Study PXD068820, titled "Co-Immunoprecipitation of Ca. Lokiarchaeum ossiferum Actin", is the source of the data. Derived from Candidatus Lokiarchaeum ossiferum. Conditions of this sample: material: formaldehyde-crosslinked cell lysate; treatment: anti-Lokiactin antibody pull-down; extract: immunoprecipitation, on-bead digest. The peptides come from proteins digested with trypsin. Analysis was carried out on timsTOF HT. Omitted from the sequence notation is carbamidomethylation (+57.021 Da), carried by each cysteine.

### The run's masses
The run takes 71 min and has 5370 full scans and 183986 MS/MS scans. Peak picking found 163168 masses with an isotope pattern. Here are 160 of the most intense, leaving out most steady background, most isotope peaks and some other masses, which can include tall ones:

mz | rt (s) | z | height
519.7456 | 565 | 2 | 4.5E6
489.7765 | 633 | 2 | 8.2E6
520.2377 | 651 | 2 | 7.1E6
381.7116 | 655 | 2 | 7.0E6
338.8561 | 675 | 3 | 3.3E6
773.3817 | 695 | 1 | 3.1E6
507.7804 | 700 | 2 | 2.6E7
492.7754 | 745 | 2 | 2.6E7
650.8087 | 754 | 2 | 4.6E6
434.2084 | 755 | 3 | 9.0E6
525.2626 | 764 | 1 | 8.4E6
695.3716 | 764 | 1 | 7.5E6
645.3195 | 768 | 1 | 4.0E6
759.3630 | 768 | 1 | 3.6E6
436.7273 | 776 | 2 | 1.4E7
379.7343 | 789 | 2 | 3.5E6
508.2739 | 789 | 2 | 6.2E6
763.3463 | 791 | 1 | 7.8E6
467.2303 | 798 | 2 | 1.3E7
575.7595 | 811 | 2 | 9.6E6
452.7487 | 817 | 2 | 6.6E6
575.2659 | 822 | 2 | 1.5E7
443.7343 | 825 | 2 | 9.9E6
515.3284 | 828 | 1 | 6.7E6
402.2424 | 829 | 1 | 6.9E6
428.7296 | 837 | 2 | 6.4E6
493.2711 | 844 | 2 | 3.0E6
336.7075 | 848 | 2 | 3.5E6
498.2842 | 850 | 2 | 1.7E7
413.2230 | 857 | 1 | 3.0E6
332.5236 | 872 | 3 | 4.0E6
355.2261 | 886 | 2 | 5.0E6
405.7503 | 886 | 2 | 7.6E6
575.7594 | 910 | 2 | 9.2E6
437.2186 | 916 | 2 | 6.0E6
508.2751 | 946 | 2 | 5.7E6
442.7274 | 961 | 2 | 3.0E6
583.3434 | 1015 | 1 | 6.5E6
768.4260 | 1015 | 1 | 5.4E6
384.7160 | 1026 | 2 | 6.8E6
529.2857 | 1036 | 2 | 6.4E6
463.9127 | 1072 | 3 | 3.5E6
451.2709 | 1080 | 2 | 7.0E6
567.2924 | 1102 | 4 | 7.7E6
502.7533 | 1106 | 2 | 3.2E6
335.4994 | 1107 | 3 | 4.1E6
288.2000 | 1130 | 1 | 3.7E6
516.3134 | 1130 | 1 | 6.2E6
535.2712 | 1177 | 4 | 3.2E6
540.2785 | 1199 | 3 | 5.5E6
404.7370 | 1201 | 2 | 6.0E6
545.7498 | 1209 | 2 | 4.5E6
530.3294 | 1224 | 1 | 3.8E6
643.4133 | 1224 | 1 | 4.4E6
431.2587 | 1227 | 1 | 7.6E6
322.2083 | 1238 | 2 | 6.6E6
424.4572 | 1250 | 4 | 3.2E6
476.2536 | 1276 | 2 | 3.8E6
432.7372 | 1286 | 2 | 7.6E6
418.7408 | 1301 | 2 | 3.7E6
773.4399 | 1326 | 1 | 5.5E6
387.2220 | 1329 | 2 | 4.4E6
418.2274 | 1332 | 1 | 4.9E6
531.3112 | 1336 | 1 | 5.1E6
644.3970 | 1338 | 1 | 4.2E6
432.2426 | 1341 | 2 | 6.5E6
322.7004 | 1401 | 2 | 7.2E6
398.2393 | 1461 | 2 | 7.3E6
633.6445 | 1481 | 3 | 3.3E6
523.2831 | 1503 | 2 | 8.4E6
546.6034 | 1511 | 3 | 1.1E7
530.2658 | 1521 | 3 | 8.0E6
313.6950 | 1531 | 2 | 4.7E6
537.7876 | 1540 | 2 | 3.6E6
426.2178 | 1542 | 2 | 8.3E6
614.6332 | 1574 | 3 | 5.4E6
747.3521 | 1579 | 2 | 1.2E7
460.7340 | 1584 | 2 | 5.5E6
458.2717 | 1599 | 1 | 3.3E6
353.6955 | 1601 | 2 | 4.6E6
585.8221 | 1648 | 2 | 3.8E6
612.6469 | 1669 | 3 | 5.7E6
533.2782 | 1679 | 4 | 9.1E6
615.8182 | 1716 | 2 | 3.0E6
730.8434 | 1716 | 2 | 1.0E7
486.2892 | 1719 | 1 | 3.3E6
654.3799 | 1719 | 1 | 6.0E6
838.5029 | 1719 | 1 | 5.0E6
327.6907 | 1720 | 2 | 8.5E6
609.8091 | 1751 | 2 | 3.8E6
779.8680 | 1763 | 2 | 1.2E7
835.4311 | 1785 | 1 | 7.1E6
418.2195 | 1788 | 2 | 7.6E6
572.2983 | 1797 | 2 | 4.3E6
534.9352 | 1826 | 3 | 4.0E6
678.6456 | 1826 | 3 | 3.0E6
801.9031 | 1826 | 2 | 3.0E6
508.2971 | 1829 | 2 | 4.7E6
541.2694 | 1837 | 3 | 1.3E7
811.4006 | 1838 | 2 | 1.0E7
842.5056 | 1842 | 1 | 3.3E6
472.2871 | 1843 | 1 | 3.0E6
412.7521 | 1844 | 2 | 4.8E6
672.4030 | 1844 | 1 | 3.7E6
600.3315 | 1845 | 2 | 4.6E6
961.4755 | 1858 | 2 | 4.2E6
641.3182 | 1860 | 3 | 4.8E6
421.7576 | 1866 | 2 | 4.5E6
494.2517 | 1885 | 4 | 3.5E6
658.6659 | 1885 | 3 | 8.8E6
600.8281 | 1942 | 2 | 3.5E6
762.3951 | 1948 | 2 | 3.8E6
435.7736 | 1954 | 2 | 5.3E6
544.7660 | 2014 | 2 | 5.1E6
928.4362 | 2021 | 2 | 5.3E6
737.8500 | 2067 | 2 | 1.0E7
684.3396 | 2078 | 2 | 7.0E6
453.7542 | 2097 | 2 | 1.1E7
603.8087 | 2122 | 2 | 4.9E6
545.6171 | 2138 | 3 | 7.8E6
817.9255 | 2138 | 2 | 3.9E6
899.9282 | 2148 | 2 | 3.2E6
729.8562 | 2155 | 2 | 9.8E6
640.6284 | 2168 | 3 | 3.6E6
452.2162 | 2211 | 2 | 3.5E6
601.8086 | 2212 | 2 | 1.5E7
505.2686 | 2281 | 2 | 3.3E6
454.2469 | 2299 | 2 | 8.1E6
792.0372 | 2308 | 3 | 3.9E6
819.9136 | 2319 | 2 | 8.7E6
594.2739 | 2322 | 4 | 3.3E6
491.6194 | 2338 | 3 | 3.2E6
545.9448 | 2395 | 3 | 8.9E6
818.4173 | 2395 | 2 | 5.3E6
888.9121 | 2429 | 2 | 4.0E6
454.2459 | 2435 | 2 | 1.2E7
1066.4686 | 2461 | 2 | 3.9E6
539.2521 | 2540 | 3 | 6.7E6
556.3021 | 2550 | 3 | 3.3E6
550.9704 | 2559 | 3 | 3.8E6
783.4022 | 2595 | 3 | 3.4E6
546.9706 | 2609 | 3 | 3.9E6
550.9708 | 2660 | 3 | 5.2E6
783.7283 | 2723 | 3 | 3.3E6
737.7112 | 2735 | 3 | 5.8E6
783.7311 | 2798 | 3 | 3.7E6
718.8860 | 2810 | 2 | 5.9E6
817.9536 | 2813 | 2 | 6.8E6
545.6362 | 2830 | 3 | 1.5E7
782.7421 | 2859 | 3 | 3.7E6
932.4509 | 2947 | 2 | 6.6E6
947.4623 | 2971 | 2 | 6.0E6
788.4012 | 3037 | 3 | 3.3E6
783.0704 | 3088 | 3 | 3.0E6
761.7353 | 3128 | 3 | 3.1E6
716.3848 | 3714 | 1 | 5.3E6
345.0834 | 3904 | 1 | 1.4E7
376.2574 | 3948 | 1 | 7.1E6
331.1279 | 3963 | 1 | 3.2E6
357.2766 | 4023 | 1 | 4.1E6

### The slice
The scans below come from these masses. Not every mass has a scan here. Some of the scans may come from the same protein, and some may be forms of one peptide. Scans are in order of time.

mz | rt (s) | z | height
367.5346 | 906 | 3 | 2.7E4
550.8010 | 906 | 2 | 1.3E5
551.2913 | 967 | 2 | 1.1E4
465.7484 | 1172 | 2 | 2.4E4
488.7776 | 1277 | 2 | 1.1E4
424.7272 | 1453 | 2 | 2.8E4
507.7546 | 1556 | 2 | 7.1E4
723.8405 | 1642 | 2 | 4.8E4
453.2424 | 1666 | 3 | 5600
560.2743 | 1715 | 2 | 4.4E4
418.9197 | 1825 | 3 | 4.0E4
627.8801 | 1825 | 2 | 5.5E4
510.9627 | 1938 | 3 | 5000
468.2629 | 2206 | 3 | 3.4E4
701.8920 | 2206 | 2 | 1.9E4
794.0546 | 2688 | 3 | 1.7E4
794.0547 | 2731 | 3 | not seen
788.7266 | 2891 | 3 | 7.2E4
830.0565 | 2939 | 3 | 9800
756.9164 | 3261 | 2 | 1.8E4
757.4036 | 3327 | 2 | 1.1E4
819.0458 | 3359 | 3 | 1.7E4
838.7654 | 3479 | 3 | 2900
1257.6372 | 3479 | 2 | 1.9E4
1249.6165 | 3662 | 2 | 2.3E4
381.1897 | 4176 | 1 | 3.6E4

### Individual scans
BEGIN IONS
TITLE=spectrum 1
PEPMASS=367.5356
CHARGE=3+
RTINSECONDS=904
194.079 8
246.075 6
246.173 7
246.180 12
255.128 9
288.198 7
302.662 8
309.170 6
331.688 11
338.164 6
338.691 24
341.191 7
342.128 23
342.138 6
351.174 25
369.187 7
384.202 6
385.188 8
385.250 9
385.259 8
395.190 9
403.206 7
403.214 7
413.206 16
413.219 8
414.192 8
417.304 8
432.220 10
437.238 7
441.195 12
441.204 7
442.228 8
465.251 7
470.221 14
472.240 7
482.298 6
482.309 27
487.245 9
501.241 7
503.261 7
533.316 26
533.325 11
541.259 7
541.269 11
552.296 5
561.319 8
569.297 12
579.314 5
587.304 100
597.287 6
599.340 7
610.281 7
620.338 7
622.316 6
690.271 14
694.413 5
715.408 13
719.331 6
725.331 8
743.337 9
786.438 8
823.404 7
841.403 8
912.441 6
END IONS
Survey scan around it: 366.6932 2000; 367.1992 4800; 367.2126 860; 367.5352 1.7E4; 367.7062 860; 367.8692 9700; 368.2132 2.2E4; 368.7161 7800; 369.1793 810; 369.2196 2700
Match: LNSAKPEDVK
Assignment confidence: secure
Other possibilities: n/a
From: GTPase (NEF87_004676, A0ABY6I0P9)
Annotation:
* 246.180 = y(2)
* 342.128 = int. PED
* 437.238 = y(8)^2
* 472.240 = y(4)-18
* 569.297 = y(5)-18
* 587.304 = y(5)
* 715.408 = y(6)
* 786.438 = y(7)

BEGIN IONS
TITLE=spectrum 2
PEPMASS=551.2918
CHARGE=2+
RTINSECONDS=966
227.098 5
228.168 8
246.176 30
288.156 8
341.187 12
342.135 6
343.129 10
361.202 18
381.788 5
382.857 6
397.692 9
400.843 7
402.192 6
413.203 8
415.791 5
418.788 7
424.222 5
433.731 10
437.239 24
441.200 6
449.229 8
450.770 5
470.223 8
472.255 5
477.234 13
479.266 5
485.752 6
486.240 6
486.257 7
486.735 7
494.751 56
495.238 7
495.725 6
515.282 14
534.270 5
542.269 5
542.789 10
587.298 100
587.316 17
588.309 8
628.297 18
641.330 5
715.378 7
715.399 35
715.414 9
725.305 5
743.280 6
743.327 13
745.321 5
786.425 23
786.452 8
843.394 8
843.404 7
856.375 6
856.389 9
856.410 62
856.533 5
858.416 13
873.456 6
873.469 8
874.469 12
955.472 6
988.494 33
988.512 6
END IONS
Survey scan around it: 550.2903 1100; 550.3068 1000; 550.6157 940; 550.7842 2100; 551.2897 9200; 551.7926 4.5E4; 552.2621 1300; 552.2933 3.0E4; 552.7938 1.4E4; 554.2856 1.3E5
Compared with scan 1, this peptide measures about 0.98 Da heavier. The peaks in common include scan 1's y(5), y(6), y(7) and y(8)^2.
Match: LN[+0.9840]SAKPEDVK
Assignment confidence: secure
Other possibilities: n/a
From: GTPase (NEF87_004676, A0ABY6I0P9)
Annotation:
* 228.168 = y(2)-18
* 288.156 = a(3)
* 361.202 = y(3)
* 437.239 = y(8)^2
* 441.200 = int. PEDV
* 470.223 = int. KPED
* 485.752 = y(9)-18^2
* 486.240 = y(9)-17^2
* 486.257 = y(9)-18^2 13C
* 494.751 = y(9)^2
* 515.282 = b(5)
* 587.298 = y(5)
* 715.399 = y(6)
* 786.425 = y(7)
* 856.410 = b(8)
* 873.469 = y(8)
* 955.472 = b(9)
* 988.494 = y(9)

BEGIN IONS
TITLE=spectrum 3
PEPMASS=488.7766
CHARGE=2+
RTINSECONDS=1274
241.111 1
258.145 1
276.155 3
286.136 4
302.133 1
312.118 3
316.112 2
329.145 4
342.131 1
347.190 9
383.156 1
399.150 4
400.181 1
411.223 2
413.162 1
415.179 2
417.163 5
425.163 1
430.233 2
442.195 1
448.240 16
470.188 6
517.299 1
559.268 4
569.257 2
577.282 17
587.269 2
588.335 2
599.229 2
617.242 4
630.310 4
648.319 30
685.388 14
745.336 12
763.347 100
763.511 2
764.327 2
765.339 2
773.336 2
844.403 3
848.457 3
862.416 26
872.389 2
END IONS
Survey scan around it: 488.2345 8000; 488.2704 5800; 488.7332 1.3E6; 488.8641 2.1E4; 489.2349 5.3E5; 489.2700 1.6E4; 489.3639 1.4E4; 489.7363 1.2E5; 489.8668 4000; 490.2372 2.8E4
Match: KYPAELAGK
Assignment confidence: probable
Other possibilities: n/a
From: GTPase (NEF87_004676, A0ABY6I0P9)
Annotation:
* 258.145 = y(3)-17
* 517.299 = y(5)
* 588.335 = y(6)
* 685.388 = y(7)
* 848.457 = y(8)

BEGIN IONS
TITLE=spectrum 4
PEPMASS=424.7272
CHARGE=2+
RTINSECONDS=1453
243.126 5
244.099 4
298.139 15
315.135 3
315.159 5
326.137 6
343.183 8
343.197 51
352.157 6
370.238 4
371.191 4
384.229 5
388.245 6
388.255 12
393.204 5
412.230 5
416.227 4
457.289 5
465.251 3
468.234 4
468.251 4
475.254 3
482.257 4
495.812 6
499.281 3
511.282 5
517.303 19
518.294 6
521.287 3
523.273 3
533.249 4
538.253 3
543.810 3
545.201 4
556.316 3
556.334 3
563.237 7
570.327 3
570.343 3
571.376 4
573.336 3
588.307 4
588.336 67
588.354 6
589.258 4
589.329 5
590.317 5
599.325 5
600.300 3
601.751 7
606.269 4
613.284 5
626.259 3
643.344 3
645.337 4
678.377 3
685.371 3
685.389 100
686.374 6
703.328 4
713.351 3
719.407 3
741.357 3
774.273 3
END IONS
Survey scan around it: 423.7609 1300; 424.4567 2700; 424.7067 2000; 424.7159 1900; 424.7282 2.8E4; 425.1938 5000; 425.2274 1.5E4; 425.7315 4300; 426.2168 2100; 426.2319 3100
Compared with scan 3, the neutral mass is about 128.10 Da lighter. Recurring here: that scan's y(5), y(6) and y(7).
Match: YPAELAGK
Assignment confidence: secure
Other possibilities: n/a
From: GTPase (NEF87_004676, A0ABY6I0P9)
Annotation:
* 298.139 = int. PAE
* 343.197 = y(7)^2
* 371.191 = int. ELAG
* 388.255 = y(4)
* 499.281 = y(5)-18
* 517.303 = y(5)
* 570.327 = y(6)-18
* 588.336 = y(6)
* 645.337 = b(6)
* 685.389 = y(7)

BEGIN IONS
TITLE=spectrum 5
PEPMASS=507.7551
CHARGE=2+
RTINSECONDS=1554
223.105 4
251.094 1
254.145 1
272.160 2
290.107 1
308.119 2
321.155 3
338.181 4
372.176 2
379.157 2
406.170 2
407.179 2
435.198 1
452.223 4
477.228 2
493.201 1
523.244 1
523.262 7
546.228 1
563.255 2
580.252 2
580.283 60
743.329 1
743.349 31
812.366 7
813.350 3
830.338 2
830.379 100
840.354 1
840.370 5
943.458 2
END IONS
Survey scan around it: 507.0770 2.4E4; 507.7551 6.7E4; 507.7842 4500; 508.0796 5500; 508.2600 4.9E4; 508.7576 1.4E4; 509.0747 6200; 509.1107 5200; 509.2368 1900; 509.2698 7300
Match: ALSYGANYR
Assignment confidence: secure
Other possibilities: n/a
From: GTPase (NEF87_004676, A0ABY6I0P9)
Annotation:
* 254.145 = b(3)-18
* 272.160 = b(3)
* 321.155 = y(2)-17
* 338.181 = y(2)
* 372.176 = y(6)^2
* 406.170 = int. YGAN
* 407.179 = y(7)-17^2
* 435.198 = y(3)-17
* 452.223 = y(3)
* 523.262 = y(4)
* 563.255 = y(5)-17
* 580.283 = y(5)
* 743.349 = y(6)
* 812.366 = y(7)-18
* 813.350 = y(7)-17
* 830.379 = y(7)
* 943.458 = y(8)

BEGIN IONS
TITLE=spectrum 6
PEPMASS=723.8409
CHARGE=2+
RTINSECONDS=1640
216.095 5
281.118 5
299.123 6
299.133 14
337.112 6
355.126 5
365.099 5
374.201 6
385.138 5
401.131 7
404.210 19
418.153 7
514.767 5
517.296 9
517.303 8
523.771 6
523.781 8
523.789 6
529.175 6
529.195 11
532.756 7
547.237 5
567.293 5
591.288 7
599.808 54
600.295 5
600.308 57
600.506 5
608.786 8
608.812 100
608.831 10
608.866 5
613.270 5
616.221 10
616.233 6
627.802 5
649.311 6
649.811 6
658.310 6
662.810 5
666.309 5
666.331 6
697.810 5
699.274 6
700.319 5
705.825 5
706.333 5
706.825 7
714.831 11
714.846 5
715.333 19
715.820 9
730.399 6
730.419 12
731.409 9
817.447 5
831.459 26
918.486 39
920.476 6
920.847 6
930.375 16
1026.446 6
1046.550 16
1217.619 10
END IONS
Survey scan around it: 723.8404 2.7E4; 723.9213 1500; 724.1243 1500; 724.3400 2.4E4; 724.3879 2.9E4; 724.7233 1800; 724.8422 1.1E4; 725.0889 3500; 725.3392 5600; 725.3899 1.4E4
Match: DDPSQSSNVLGEAK
Assignment confidence: uncertain
Other possibilities: n/a
Annotation:
* 404.210 = y(4)
* 517.296 = y(5)
* 599.808 = y(12)-18^2
* 600.295 = y(12)-17^2
* 600.308 = y(12)-18^2 13C
* 608.812 = y(12)^2
* 666.331 = y(13)^2
* 714.831 = precursor-18^2
* 715.333 = precursor-17^2
* 730.419 = y(7)
* 817.447 = y(8)
* 930.375 = b(9)
* 1026.446 = b(10)-17

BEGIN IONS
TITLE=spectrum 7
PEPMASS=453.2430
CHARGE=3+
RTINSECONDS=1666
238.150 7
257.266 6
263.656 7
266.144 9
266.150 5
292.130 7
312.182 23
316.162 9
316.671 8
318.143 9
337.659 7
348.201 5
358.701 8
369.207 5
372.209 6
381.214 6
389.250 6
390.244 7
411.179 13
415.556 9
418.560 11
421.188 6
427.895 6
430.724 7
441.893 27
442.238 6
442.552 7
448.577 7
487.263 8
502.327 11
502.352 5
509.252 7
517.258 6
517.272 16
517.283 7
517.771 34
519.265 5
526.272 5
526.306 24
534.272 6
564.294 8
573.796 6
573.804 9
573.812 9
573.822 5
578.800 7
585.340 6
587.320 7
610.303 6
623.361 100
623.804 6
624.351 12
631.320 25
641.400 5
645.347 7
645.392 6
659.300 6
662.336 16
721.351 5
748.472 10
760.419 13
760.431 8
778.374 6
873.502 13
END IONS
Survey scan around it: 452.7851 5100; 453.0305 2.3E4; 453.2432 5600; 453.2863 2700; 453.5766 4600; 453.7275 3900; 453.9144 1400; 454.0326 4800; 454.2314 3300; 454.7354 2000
Match: NPICLHPHITR
Assignment confidence: secure
Other possibilities: n/a
From: Inosine-5'-monophosphate dehydrogenase (NEF87_001438, A0ABY6HPA0)
Annotation:
* 263.656 = y(4)^2
* 312.182 = y(5)^2
* 348.201 = int. LHP
* 389.250 = y(3)
* 411.179 = int. CLH
* 517.272 = y(8)^2
* 526.306 = y(4)
* 573.812 = y(9)^2
* 623.361 = y(5)
* 760.419 = y(6)
* 873.502 = y(7)

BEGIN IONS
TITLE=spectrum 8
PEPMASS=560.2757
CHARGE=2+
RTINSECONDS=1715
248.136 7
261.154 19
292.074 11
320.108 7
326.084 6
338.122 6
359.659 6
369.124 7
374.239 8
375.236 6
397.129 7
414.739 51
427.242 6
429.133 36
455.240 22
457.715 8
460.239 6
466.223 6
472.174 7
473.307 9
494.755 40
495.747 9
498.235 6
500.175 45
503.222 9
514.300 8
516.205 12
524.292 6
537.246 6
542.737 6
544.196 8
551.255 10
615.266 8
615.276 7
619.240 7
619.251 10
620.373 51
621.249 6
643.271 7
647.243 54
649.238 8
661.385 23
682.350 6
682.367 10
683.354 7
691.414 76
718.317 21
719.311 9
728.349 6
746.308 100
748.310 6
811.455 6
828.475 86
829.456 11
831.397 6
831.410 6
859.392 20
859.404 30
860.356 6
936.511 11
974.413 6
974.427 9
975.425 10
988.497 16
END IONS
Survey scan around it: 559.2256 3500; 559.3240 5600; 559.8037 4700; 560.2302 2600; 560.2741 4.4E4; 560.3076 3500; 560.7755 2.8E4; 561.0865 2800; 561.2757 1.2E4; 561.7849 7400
Match: MCHAFVLNK
Assignment confidence: secure
Other possibilities: n/a
From: GTPase (NEF87_004676, A0ABY6I0P9)
Annotation:
* 261.154 = y(2)
* 292.074 = b(2)
* 374.239 = y(3)
* 414.739 = y(7)^2
* 429.133 = b(3)
* 455.240 = int. HAFV
* 473.307 = y(4)
* 494.755 = y(8)^2
* 500.175 = b(4)
* 516.205 = int. CHAF
* 619.251 = a(5)
* 620.373 = y(5)
* 647.243 = b(5)
* 691.414 = y(6)
* 718.317 = a(6)
* 746.308 = b(6)
* 811.455 = y(7)-17
* 828.475 = y(7)
* 831.397 = a(7)
* 859.392 = b(7)
* 988.497 = y(8)

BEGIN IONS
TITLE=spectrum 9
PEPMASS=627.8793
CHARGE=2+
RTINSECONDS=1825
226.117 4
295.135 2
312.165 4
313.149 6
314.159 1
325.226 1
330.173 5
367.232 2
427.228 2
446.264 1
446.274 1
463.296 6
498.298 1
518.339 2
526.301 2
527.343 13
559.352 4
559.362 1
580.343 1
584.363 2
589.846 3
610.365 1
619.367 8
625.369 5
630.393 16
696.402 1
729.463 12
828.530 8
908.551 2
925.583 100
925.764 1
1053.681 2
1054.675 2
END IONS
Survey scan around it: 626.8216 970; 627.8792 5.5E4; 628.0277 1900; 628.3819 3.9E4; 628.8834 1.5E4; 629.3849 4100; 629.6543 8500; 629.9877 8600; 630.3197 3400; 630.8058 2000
Match: SNKPVVAITAVR
Assignment confidence: secure
Other possibilities: n/a
From: GTPase (NEF87_004676, A0ABY6I0P9)
Annotation:
* 312.165 = b(3)-18
* 313.149 = b(3)-17
* 325.226 = int. KPV
* 330.173 = b(3)
* 367.232 = int. PVVA
* 427.228 = b(4)
* 446.274 = y(4)
* 463.296 = y(9)^2
* 518.339 = y(10)-18^2
* 526.301 = b(5)
* 527.343 = y(10)^2
* 559.352 = y(5)
* 584.363 = y(11)^2
* 619.367 = precursor-17^2
* 625.369 = b(6)
* 630.393 = y(6)
* 696.402 = b(7)
* 729.463 = y(7)
* 828.530 = y(8)
* 908.551 = y(9)-17
* 925.583 = y(9)
* 1053.681 = y(10)
* 1054.675 = y(10) 13C

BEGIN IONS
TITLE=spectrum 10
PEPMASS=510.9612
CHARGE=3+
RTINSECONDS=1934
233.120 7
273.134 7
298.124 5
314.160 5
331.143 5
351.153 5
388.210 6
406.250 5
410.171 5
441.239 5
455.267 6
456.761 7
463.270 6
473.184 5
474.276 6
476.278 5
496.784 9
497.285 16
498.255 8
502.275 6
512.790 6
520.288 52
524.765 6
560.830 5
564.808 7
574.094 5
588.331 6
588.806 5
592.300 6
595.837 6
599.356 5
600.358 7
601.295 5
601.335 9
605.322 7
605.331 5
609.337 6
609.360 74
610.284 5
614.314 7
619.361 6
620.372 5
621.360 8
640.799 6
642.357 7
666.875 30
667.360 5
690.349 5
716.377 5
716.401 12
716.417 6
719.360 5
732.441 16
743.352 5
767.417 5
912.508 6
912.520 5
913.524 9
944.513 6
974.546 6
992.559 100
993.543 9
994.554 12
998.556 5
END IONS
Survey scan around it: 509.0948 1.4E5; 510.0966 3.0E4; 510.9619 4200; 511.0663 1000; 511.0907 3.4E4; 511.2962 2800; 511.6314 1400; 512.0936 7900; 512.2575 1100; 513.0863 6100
Match: VVDPKPYLVGGMKK
Assignment confidence: secure
Other possibilities: n/a
From: GTPase (NEF87_004676, A0ABY6I0P9)
Annotation:
* 406.250 = y(3)
* 456.761 = b(8)^2
* 463.270 = y(4)
* 496.784 = y(9)^2
* 497.285 = b(9)-18^2
* 520.288 = y(5)
* 560.830 = y(10)^2
* 599.356 = int. PKPYL
* 609.360 = y(11)^2
* 619.361 = y(6)
* 666.875 = y(12)^2
* 716.401 = y(13)^2
* 732.441 = y(7)
* 912.520 = b(8)
* 992.559 = y(9)
* 994.554 = b(9)-17

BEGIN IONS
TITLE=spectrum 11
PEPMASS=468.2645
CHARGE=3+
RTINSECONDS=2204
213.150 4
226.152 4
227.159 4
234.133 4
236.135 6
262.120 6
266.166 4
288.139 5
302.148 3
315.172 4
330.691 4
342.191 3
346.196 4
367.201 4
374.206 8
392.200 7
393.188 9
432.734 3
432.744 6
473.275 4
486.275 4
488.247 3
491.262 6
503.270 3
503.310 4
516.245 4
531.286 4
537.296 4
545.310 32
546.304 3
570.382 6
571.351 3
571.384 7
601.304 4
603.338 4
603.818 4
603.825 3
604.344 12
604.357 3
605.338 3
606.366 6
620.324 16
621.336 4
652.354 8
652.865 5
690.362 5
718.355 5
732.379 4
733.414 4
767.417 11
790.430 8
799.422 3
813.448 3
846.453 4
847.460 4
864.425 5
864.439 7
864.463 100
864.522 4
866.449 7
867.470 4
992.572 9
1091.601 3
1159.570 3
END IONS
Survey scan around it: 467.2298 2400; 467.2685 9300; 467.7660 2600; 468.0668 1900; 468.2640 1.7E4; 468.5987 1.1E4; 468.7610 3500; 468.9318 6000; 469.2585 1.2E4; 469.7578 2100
Compared with scan 10, the neutral mass is about 128.09 Da lighter. Moved by the same mass, divided by the ion's charge: that scan's y(5) to 392.200 (y(4) here), y(6) to 491.262 (y(5) here), y(7) to 604.344 (y(6) here), y(9) to 864.463 (y(8) here), y(9)^2 to 432.734 (y(8)^2 here).
Match: VVDPKPYLVGGMK
Assignment confidence: secure
Other possibilities: n/a
From: GTPase (NEF87_004676, A0ABY6I0P9)
Annotation:
* 226.152 = int. PK
* 374.206 = int. PYL
* 392.200 = y(4)
* 432.734 = y(8)^2
* 473.275 = int. PYLV
* 491.262 = y(5)
* 545.310 = y(10)^2
* 604.344 = y(6)
* 620.324 = b(12)-17^2
* 652.354 = y(12)^2
* 767.417 = y(7)
* 799.422 = b(7)
* 864.463 = y(8)
* 992.572 = y(9)

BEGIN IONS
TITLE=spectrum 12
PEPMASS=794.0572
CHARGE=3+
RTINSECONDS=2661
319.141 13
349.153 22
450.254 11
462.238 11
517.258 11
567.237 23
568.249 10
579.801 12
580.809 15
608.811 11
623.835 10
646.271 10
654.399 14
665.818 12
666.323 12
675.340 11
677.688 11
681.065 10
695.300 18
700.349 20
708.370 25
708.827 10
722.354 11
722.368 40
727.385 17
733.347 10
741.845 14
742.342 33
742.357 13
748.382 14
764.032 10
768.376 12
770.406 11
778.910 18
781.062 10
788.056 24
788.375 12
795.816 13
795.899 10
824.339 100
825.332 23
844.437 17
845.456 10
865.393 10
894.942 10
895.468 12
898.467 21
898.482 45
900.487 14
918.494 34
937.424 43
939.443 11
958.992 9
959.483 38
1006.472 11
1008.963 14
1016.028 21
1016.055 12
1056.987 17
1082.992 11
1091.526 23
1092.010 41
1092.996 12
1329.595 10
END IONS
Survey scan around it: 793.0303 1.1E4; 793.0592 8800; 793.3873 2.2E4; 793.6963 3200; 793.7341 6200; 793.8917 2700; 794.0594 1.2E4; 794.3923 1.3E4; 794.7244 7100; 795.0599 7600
Match: VVAVREPM[+15.9949]PYGDLIEQTCMR
Assignment confidence: secure
Other possibilities: n/a
From: GTPase (NEF87_004676, A0ABY6I0P9)
Annotation:
* 567.237 = y(4)
* 579.801 = b(10)^2
* 654.399 = b(6)
* 665.818 = b(12)^2
* 666.323 = b(12)^2 13C
* 695.300 = y(5)
* 722.368 = b(13)^2
* 741.845 = y(12)^2
* 770.406 = b(14)-17^2
* 778.910 = b(14)^2
* 788.056 = precursor-18^3
* 788.375 = precursor-17^3
* 824.339 = y(6)
* 898.467 = b(16)-18^2
* 898.482 = b(8)
* 937.424 = y(7)
* 1006.472 = y(16)^2
* 1082.992 = y(18)-17^2
* 1091.526 = y(18)^2

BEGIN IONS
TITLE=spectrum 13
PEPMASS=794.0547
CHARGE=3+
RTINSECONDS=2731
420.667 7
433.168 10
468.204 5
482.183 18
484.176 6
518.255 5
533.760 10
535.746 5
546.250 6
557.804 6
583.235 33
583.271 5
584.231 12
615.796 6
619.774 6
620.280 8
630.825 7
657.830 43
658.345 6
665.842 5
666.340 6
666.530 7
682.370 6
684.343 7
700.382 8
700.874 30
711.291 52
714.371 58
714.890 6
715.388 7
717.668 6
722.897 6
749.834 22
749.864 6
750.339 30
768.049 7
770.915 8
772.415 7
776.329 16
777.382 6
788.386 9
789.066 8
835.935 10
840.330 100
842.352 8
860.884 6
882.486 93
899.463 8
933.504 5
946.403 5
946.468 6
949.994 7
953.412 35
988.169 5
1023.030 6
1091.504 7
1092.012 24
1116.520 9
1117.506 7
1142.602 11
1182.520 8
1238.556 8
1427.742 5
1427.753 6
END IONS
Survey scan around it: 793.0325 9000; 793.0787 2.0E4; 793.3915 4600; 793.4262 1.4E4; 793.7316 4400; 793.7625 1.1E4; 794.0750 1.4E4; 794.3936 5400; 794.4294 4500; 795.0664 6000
Match: VVAVREPMPYGDLIEQTCM[+15.9949]R
Assignment confidence: probable
Other possibilities: n/a
From: GTPase (NEF87_004676, A0ABY6I0P9)
Annotation:
* 420.667 = y(6)^2
* 433.168 = int. PYGD
* 468.204 = y(7)-18^2
* 482.183 = y(3)
* 533.760 = y(8)^2
* 583.235 = y(4)
* 619.774 = y(10)^2
* 620.280 = y(10)^2 13C
* 657.830 = b(12)^2
* 711.291 = y(5)
* 714.371 = b(13)^2
* 749.834 = y(12)^2
* 750.339 = y(12)^2 13C
* 770.915 = b(14)^2
* 788.386 = precursor-17^3
* 840.330 = y(6)
* 882.486 = b(8)
* 899.463 = b(16)^2
* 949.994 = b(17)^2
* 953.412 = y(7)
* 1091.504 = y(18)^2
* 1142.602 = b(10)
* 1238.556 = y(10)
* 1427.742 = b(13)

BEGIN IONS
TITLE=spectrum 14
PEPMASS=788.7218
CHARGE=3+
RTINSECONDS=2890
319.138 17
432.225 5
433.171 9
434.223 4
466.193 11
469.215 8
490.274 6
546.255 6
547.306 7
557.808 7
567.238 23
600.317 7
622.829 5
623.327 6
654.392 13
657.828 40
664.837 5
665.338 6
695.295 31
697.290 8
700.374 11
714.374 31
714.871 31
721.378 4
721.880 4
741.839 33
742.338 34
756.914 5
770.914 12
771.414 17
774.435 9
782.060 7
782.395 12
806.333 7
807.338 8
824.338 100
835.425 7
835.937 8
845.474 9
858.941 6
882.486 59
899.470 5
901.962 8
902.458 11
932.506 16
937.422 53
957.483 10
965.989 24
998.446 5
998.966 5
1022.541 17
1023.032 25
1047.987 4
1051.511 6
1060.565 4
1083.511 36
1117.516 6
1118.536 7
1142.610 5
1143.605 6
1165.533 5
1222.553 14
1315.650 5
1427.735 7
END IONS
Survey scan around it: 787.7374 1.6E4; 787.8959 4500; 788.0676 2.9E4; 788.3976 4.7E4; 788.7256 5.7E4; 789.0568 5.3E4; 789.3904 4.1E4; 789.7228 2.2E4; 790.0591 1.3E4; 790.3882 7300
Compared with scan 13, the neutral mass is about 16.00 Da lighter. The peaks in common include scan 13's b(8), b(10), b(12)^2, b(13), b(13)^2, b(14)^2 and b(16)^2. Shifted by that mass: that scan's y(3) to 466.193, y(4) to 567.238, y(5) to 695.295, y(6) to 824.338, y(7) to 937.422.
Match: VVAVREPMPYGDLIEQTCMR
Assignment confidence: secure
Other possibilities: n/a
From: GTPase (NEF87_004676, A0ABY6I0P9)
Annotation:
* 433.171 = int. PYGD
* 466.193 = y(3)
* 469.215 = y(7)^2
* 490.274 = b(9)^2
* 546.255 = int. PYGDL
* 567.238 = y(4)
* 600.317 = b(11)^2
* 654.392 = b(6)
* 657.828 = b(12)^2
* 695.295 = y(5)
* 714.374 = b(13)^2
* 714.871 = b(13)^2 13C
* 741.839 = y(12)^2
* 742.338 = y(12)^2 13C
* 770.914 = b(14)^2
* 771.414 = b(14)^2 13C
* 806.333 = y(6)-18
* 824.338 = y(6)
* 882.486 = b(8)
* 899.470 = b(16)^2
* 937.422 = y(7)
* 1047.987 = y(17)^2
* 1083.511 = y(18)^2
* 1142.610 = b(10)
* 1143.605 = b(10) 13C
* 1165.533 = y(9)
* 1222.553 = y(10)
* 1427.735 = b(13)

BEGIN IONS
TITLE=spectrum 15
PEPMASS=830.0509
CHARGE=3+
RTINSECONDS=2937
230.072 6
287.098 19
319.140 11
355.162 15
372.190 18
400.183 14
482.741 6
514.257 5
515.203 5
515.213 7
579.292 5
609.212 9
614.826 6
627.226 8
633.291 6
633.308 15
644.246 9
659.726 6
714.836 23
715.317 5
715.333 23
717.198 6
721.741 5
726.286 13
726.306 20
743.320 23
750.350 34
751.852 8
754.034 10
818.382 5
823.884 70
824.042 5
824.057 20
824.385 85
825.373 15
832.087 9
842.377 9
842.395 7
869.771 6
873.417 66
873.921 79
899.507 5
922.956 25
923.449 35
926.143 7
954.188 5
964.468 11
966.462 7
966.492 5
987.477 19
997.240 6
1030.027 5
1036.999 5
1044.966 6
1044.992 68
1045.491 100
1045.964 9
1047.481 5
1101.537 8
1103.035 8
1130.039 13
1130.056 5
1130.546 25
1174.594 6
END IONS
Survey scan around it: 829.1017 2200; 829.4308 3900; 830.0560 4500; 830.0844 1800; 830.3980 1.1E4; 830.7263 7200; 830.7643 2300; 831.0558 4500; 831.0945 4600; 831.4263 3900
Match: DNGIDEVVFAYSDVPHAEVM[+15.9949]HK
Assignment confidence: secure
Other possibilities: n/a
From: GTPase (NEF87_004676, A0ABY6I0P9)
Annotation:
* 287.098 = b(3)
* 372.190 = a(4)
* 400.183 = b(4)
* 482.741 = y(8)^2
* 515.213 = b(5)
* 627.226 = b(6)-17
* 633.308 = y(11)^2
* 644.246 = b(6)
* 714.836 = y(12)^2
* 715.333 = y(12)^2 13C
* 726.286 = b(7)-17
* 743.320 = b(7)
* 750.350 = y(13)^2
* 823.884 = y(14)^2
* 824.057 = precursor-18^3
* 824.385 = precursor-17^3
* 825.373 = b(8)-17
* 842.395 = b(8)
* 873.417 = y(15)^2
* 873.921 = y(15)^2 13C
* 922.956 = y(16)^2
* 923.449 = y(16)^2 13C
* 964.468 = y(8)
* 987.477 = y(17)^2
* 1044.992 = y(18)^2
* 1045.491 = y(18)^2 13C
* 1101.537 = y(19)^2
* 1130.039 = y(20)^2
* 1130.546 = y(20)^2 13C

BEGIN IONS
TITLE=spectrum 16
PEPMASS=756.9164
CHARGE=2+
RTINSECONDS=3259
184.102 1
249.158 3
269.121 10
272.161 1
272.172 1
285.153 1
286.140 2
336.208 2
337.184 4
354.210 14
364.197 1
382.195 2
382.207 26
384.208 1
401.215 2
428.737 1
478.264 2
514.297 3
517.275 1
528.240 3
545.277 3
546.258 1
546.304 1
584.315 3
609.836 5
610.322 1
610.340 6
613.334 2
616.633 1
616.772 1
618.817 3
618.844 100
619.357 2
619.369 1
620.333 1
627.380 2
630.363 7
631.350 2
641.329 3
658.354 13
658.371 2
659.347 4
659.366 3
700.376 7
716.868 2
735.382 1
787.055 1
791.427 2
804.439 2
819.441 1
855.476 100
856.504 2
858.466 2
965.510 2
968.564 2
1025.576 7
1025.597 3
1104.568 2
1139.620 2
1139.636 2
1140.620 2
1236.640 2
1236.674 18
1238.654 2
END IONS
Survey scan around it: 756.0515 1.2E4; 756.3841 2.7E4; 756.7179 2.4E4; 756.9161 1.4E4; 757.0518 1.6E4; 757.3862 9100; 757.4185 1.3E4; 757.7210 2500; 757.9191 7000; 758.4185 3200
Match: LYPNGIPMIIEPR
Assignment confidence: secure
Other possibilities: n/a
From: GTPase (NEF87_004676, A0ABY6I0P9)
Annotation:
* 249.158 = a(2)
* 272.172 = y(2)
* 382.207 = int. PNGI
* 401.215 = y(3)
* 514.297 = y(4)
* 517.275 = a(5)
* 528.240 = b(5)-17
* 545.277 = b(5)
* 584.315 = int. PMIIE
* 609.836 = y(11)-18^2
* 610.322 = y(11)-17^2
* 610.340 = y(11)-18^2 13C
* 618.844 = y(11)^2
* 627.380 = y(5)
* 630.363 = a(6)
* 641.329 = b(6)-17
* 658.354 = b(6)
* 700.376 = y(12)^2
* 855.476 = y(7)
* 968.564 = y(8)
* 1025.576 = y(9)
* 1139.620 = y(10)
* 1140.620 = y(10) 13C
* 1236.674 = y(11)

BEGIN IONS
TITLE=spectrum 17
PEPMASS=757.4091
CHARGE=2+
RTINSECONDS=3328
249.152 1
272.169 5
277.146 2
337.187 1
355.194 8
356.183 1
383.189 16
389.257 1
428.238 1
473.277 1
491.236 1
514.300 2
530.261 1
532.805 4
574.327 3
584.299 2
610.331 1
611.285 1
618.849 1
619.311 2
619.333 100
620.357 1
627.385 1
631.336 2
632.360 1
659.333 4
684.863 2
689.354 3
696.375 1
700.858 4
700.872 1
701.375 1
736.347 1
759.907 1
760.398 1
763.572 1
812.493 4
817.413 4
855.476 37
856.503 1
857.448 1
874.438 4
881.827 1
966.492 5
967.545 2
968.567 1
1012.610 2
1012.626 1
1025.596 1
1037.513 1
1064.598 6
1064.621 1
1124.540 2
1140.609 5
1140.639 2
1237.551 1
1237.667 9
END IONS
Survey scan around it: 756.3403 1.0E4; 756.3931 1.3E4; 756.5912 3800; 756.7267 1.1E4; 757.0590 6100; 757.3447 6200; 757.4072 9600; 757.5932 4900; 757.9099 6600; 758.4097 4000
Compared with scan 16, this peptide measures about 0.99 Da heavier. Shared peaks include that scan's y(2), y(4), y(5), y(7), y(8) and y(9). Shifted by that mass, divided by the ion's charge: that scan's b(6) to 659.333, y(10) to 1140.609, y(11) to 1237.667, y(11)^2 to 619.333, y(12)^2 to 700.872.
Match: LYPN[+0.9840]GIPMIIEPR
Assignment confidence: secure
Other possibilities: n/a
From: GTPase (NEF87_004676, A0ABY6I0P9)
Annotation:
* 272.169 = y(2)
* 428.238 = y(7)^2
* 514.300 = y(4)
* 610.331 = y(11)-18^2
* 611.285 = int. PN[+0.9840]GIPM
* 619.333 = y(11)^2
* 627.385 = y(5)
* 659.333 = b(6)
* 700.872 = y(12)^2
* 701.375 = y(12)^2 13C
* 855.476 = y(7)
* 968.567 = y(8)
* 1025.596 = y(9)
* 1140.609 = y(10)
* 1237.667 = y(11)

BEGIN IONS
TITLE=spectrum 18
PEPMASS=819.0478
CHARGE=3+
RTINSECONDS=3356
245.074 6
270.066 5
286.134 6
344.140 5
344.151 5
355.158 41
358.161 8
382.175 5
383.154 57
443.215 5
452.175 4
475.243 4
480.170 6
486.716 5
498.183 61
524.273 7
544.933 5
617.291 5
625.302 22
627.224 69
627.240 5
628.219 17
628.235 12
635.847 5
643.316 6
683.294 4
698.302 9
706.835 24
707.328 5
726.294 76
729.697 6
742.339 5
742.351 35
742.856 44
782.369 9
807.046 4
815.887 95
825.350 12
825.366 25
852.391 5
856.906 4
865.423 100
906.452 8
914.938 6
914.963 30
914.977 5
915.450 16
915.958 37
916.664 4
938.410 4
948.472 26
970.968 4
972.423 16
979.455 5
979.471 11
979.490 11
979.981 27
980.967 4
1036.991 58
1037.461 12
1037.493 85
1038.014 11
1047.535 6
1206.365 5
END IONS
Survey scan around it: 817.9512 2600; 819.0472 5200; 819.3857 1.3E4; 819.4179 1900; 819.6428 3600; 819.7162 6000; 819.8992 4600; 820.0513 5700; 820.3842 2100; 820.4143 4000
Match: DN[-17.0265]GIDEVVFAYSDVPHAEVMHK
Assignment confidence: favoured
Other possibilities: n/a
From: GTPase (NEF87_004676, A0ABY6I0P9), if the peptide is right
Annotation:
* 355.158 = a(4)
* 358.161 = int. IDE
* 382.175 = int. FAY
* 383.154 = b(4)
* 443.215 = int. DEVV
* 480.170 = b(5)-18
* 498.183 = b(5)
* 524.273 = y(9)^2
* 625.302 = y(11)^2
* 627.224 = b(6)
* 643.316 = y(5)
* 698.302 = a(7)
* 706.835 = y(12)^2
* 726.294 = b(7)
* 742.351 = y(13)^2
* 742.856 = y(13)^2 13C
* 815.887 = y(14)^2
* 825.366 = b(8)
* 856.906 = y(15)-17^2
* 865.423 = y(15)^2
* 906.452 = y(16)-17^2
* 914.963 = y(16)^2
* 948.472 = y(8)
* 970.968 = y(17)-17^2
* 972.423 = b(9)
* 979.471 = y(17)^2
* 1036.991 = y(18)^2
* 1037.493 = y(18)^2 13C
* 1047.535 = y(9)

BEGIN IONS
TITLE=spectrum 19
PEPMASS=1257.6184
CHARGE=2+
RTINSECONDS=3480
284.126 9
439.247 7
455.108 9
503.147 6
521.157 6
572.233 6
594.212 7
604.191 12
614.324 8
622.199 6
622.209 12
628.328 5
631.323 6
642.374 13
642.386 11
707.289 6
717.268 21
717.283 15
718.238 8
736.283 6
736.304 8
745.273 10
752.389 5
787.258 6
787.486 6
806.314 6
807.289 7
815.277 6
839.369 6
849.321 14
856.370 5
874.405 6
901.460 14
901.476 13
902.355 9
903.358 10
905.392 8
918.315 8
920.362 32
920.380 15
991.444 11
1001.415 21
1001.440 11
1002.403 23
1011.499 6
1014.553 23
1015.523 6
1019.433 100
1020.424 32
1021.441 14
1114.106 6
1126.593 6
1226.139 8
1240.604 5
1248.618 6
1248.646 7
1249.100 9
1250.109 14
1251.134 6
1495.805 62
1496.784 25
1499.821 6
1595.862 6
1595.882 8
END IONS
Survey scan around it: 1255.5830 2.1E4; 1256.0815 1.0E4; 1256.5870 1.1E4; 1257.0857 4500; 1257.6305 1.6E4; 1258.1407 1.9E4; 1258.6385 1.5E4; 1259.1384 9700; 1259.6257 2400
Match: DM[+15.9949]EETINAVPADVVIDGSPIDLGK
Assignment confidence: probable
Other possibilities: n/a
From: GTPase (NEF87_004676, A0ABY6I0P9)
Annotation:
* 284.126 = int. PAD
* 503.147 = b(4)-18
* 521.157 = b(4)
* 594.212 = a(5)
* 604.191 = b(5)-18
* 622.199 = b(5)
* 642.386 = y(6)
* 717.283 = b(6)-18
* 849.321 = b(7)
* 856.370 = b(8)-64
* 901.460 = y(9)
* 902.355 = b(8)-18
* 903.358 = b(8)-18 13C
* 920.362 = b(8)
* 991.444 = a(9)
* 1001.415 = b(9)-18
* 1002.403 = b(9)-17
* 1014.553 = y(10)
* 1019.433 = b(9)
* 1126.593 = y(22)^2
* 1248.618 = precursor-18^2
* 1249.100 = precursor-17^2
* 1495.805 = y(15)

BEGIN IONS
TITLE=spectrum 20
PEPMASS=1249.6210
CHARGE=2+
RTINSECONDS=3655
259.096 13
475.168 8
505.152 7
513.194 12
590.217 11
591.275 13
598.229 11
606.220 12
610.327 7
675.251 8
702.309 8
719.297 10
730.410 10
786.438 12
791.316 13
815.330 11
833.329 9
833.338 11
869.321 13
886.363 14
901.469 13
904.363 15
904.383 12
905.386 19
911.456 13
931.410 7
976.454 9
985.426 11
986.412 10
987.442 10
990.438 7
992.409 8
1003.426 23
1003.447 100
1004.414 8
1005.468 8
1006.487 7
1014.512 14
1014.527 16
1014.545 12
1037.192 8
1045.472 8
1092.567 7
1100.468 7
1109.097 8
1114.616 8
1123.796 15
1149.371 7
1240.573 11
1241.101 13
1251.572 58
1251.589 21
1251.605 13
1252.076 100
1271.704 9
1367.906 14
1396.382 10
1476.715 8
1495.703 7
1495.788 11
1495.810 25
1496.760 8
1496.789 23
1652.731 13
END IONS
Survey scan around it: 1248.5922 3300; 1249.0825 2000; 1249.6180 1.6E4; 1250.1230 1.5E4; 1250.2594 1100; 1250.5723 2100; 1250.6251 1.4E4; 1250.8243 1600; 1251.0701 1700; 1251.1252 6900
Relative to scan 19, the neutral mass is about 15.99 Da lighter. Shared peaks include scan 19's y(9), y(10) and y(15). Moved by the same mass: scan 19's b(4) to 505.152, b(7) to 833.338, b(8) to 904.363, b(9) to 1003.447.
Match: DMEETINAVPADVVIDGSPIDLGK
Assignment confidence: probable
Other possibilities: n/a
From: GTPase (NEF87_004676, A0ABY6I0P9)
Annotation:
* 505.152 = b(4)
* 719.297 = b(6)
* 786.438 = y(8)
* 815.330 = b(7)-18
* 833.338 = b(7)
* 886.363 = b(8)-18
* 901.469 = y(9)
* 904.363 = b(8)
* 985.426 = b(9)-18
* 986.412 = b(9)-17
* 1003.447 = b(9)
* 1014.545 = y(10)
* 1241.101 = precursor-17^2
* 1495.810 = y(15)

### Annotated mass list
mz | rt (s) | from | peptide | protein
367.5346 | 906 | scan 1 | LNSAKPEDVK | GTPase (A0ABY6I0P9)
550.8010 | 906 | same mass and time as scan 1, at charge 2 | LNSAKPEDVK | GTPase (A0ABY6I0P9)
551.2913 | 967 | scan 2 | LN[+0.9840]SAKPEDVK | GTPase (A0ABY6I0P9)
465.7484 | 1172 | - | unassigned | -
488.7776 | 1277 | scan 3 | KYPAELAGK | GTPase (A0ABY6I0P9)
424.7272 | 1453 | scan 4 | YPAELAGK | GTPase (A0ABY6I0P9)
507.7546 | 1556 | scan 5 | ALSYGANYR | GTPase (A0ABY6I0P9)
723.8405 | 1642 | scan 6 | DDPSQSSNVLGEAK (only a guess) | -
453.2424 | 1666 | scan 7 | NPICLHPHITR | Inosine-5'-monophosphate dehydrogenase (A0ABY6HPA0)
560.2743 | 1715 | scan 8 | MCHAFVLNK | GTPase (A0ABY6I0P9)
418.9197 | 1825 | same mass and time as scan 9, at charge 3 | SNKPVVAITAVR | GTPase (A0ABY6I0P9)
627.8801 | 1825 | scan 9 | SNKPVVAITAVR | GTPase (A0ABY6I0P9)
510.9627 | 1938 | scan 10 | VVDPKPYLVGGMKK | GTPase (A0ABY6I0P9)
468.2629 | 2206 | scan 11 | VVDPKPYLVGGMK | GTPase (A0ABY6I0P9)
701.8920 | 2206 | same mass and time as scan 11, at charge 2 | VVDPKPYLVGGMK | GTPase (A0ABY6I0P9)
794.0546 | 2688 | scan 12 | VVAVREPM[+15.9949]PYGDLIEQTCMR | GTPase (A0ABY6I0P9)
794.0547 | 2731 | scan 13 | VVAVREPMPYGDLIEQTCM[+15.9949]R | GTPase (A0ABY6I0P9)
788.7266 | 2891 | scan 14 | VVAVREPMPYGDLIEQTCMR | GTPase (A0ABY6I0P9)
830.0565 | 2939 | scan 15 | DNGIDEVVFAYSDVPHAEVM[+15.9949]HK | GTPase (A0ABY6I0P9)
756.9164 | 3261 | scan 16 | LYPNGIPMIIEPR | GTPase (A0ABY6I0P9)
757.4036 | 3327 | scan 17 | LYPN[+0.9840]GIPMIIEPR | GTPase (A0ABY6I0P9)
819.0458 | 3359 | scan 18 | DN[-17.0265]GIDEVVFAYSDVPHAEVMHK (uncertain) | GTPase (A0ABY6I0P9), if the peptide is right
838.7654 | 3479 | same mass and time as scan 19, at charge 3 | DM[+15.9949]EETINAVPADVVIDGSPIDLGK | GTPase (A0ABY6I0P9)
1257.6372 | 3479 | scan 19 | DM[+15.9949]EETINAVPADVVIDGSPIDLGK | GTPase (A0ABY6I0P9)
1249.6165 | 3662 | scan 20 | DMEETINAVPADVVIDGSPIDLGK | GTPase (A0ABY6I0P9)
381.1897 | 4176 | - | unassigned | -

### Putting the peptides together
- Scans 1, 2, 3, 4, 5, 8, 9, 10, 11, 12, 13, 14, 15, 16, 17, 19 and 20: 12 peptides of GTPase (NEF87_004676, A0ABY6I0P9). These scans cover residues 52-73, 80-101, 105-113, 124-135, 158-177, 268-286, 353-366 and 390-413 of its 450 residues. Scan 18 may belong here too.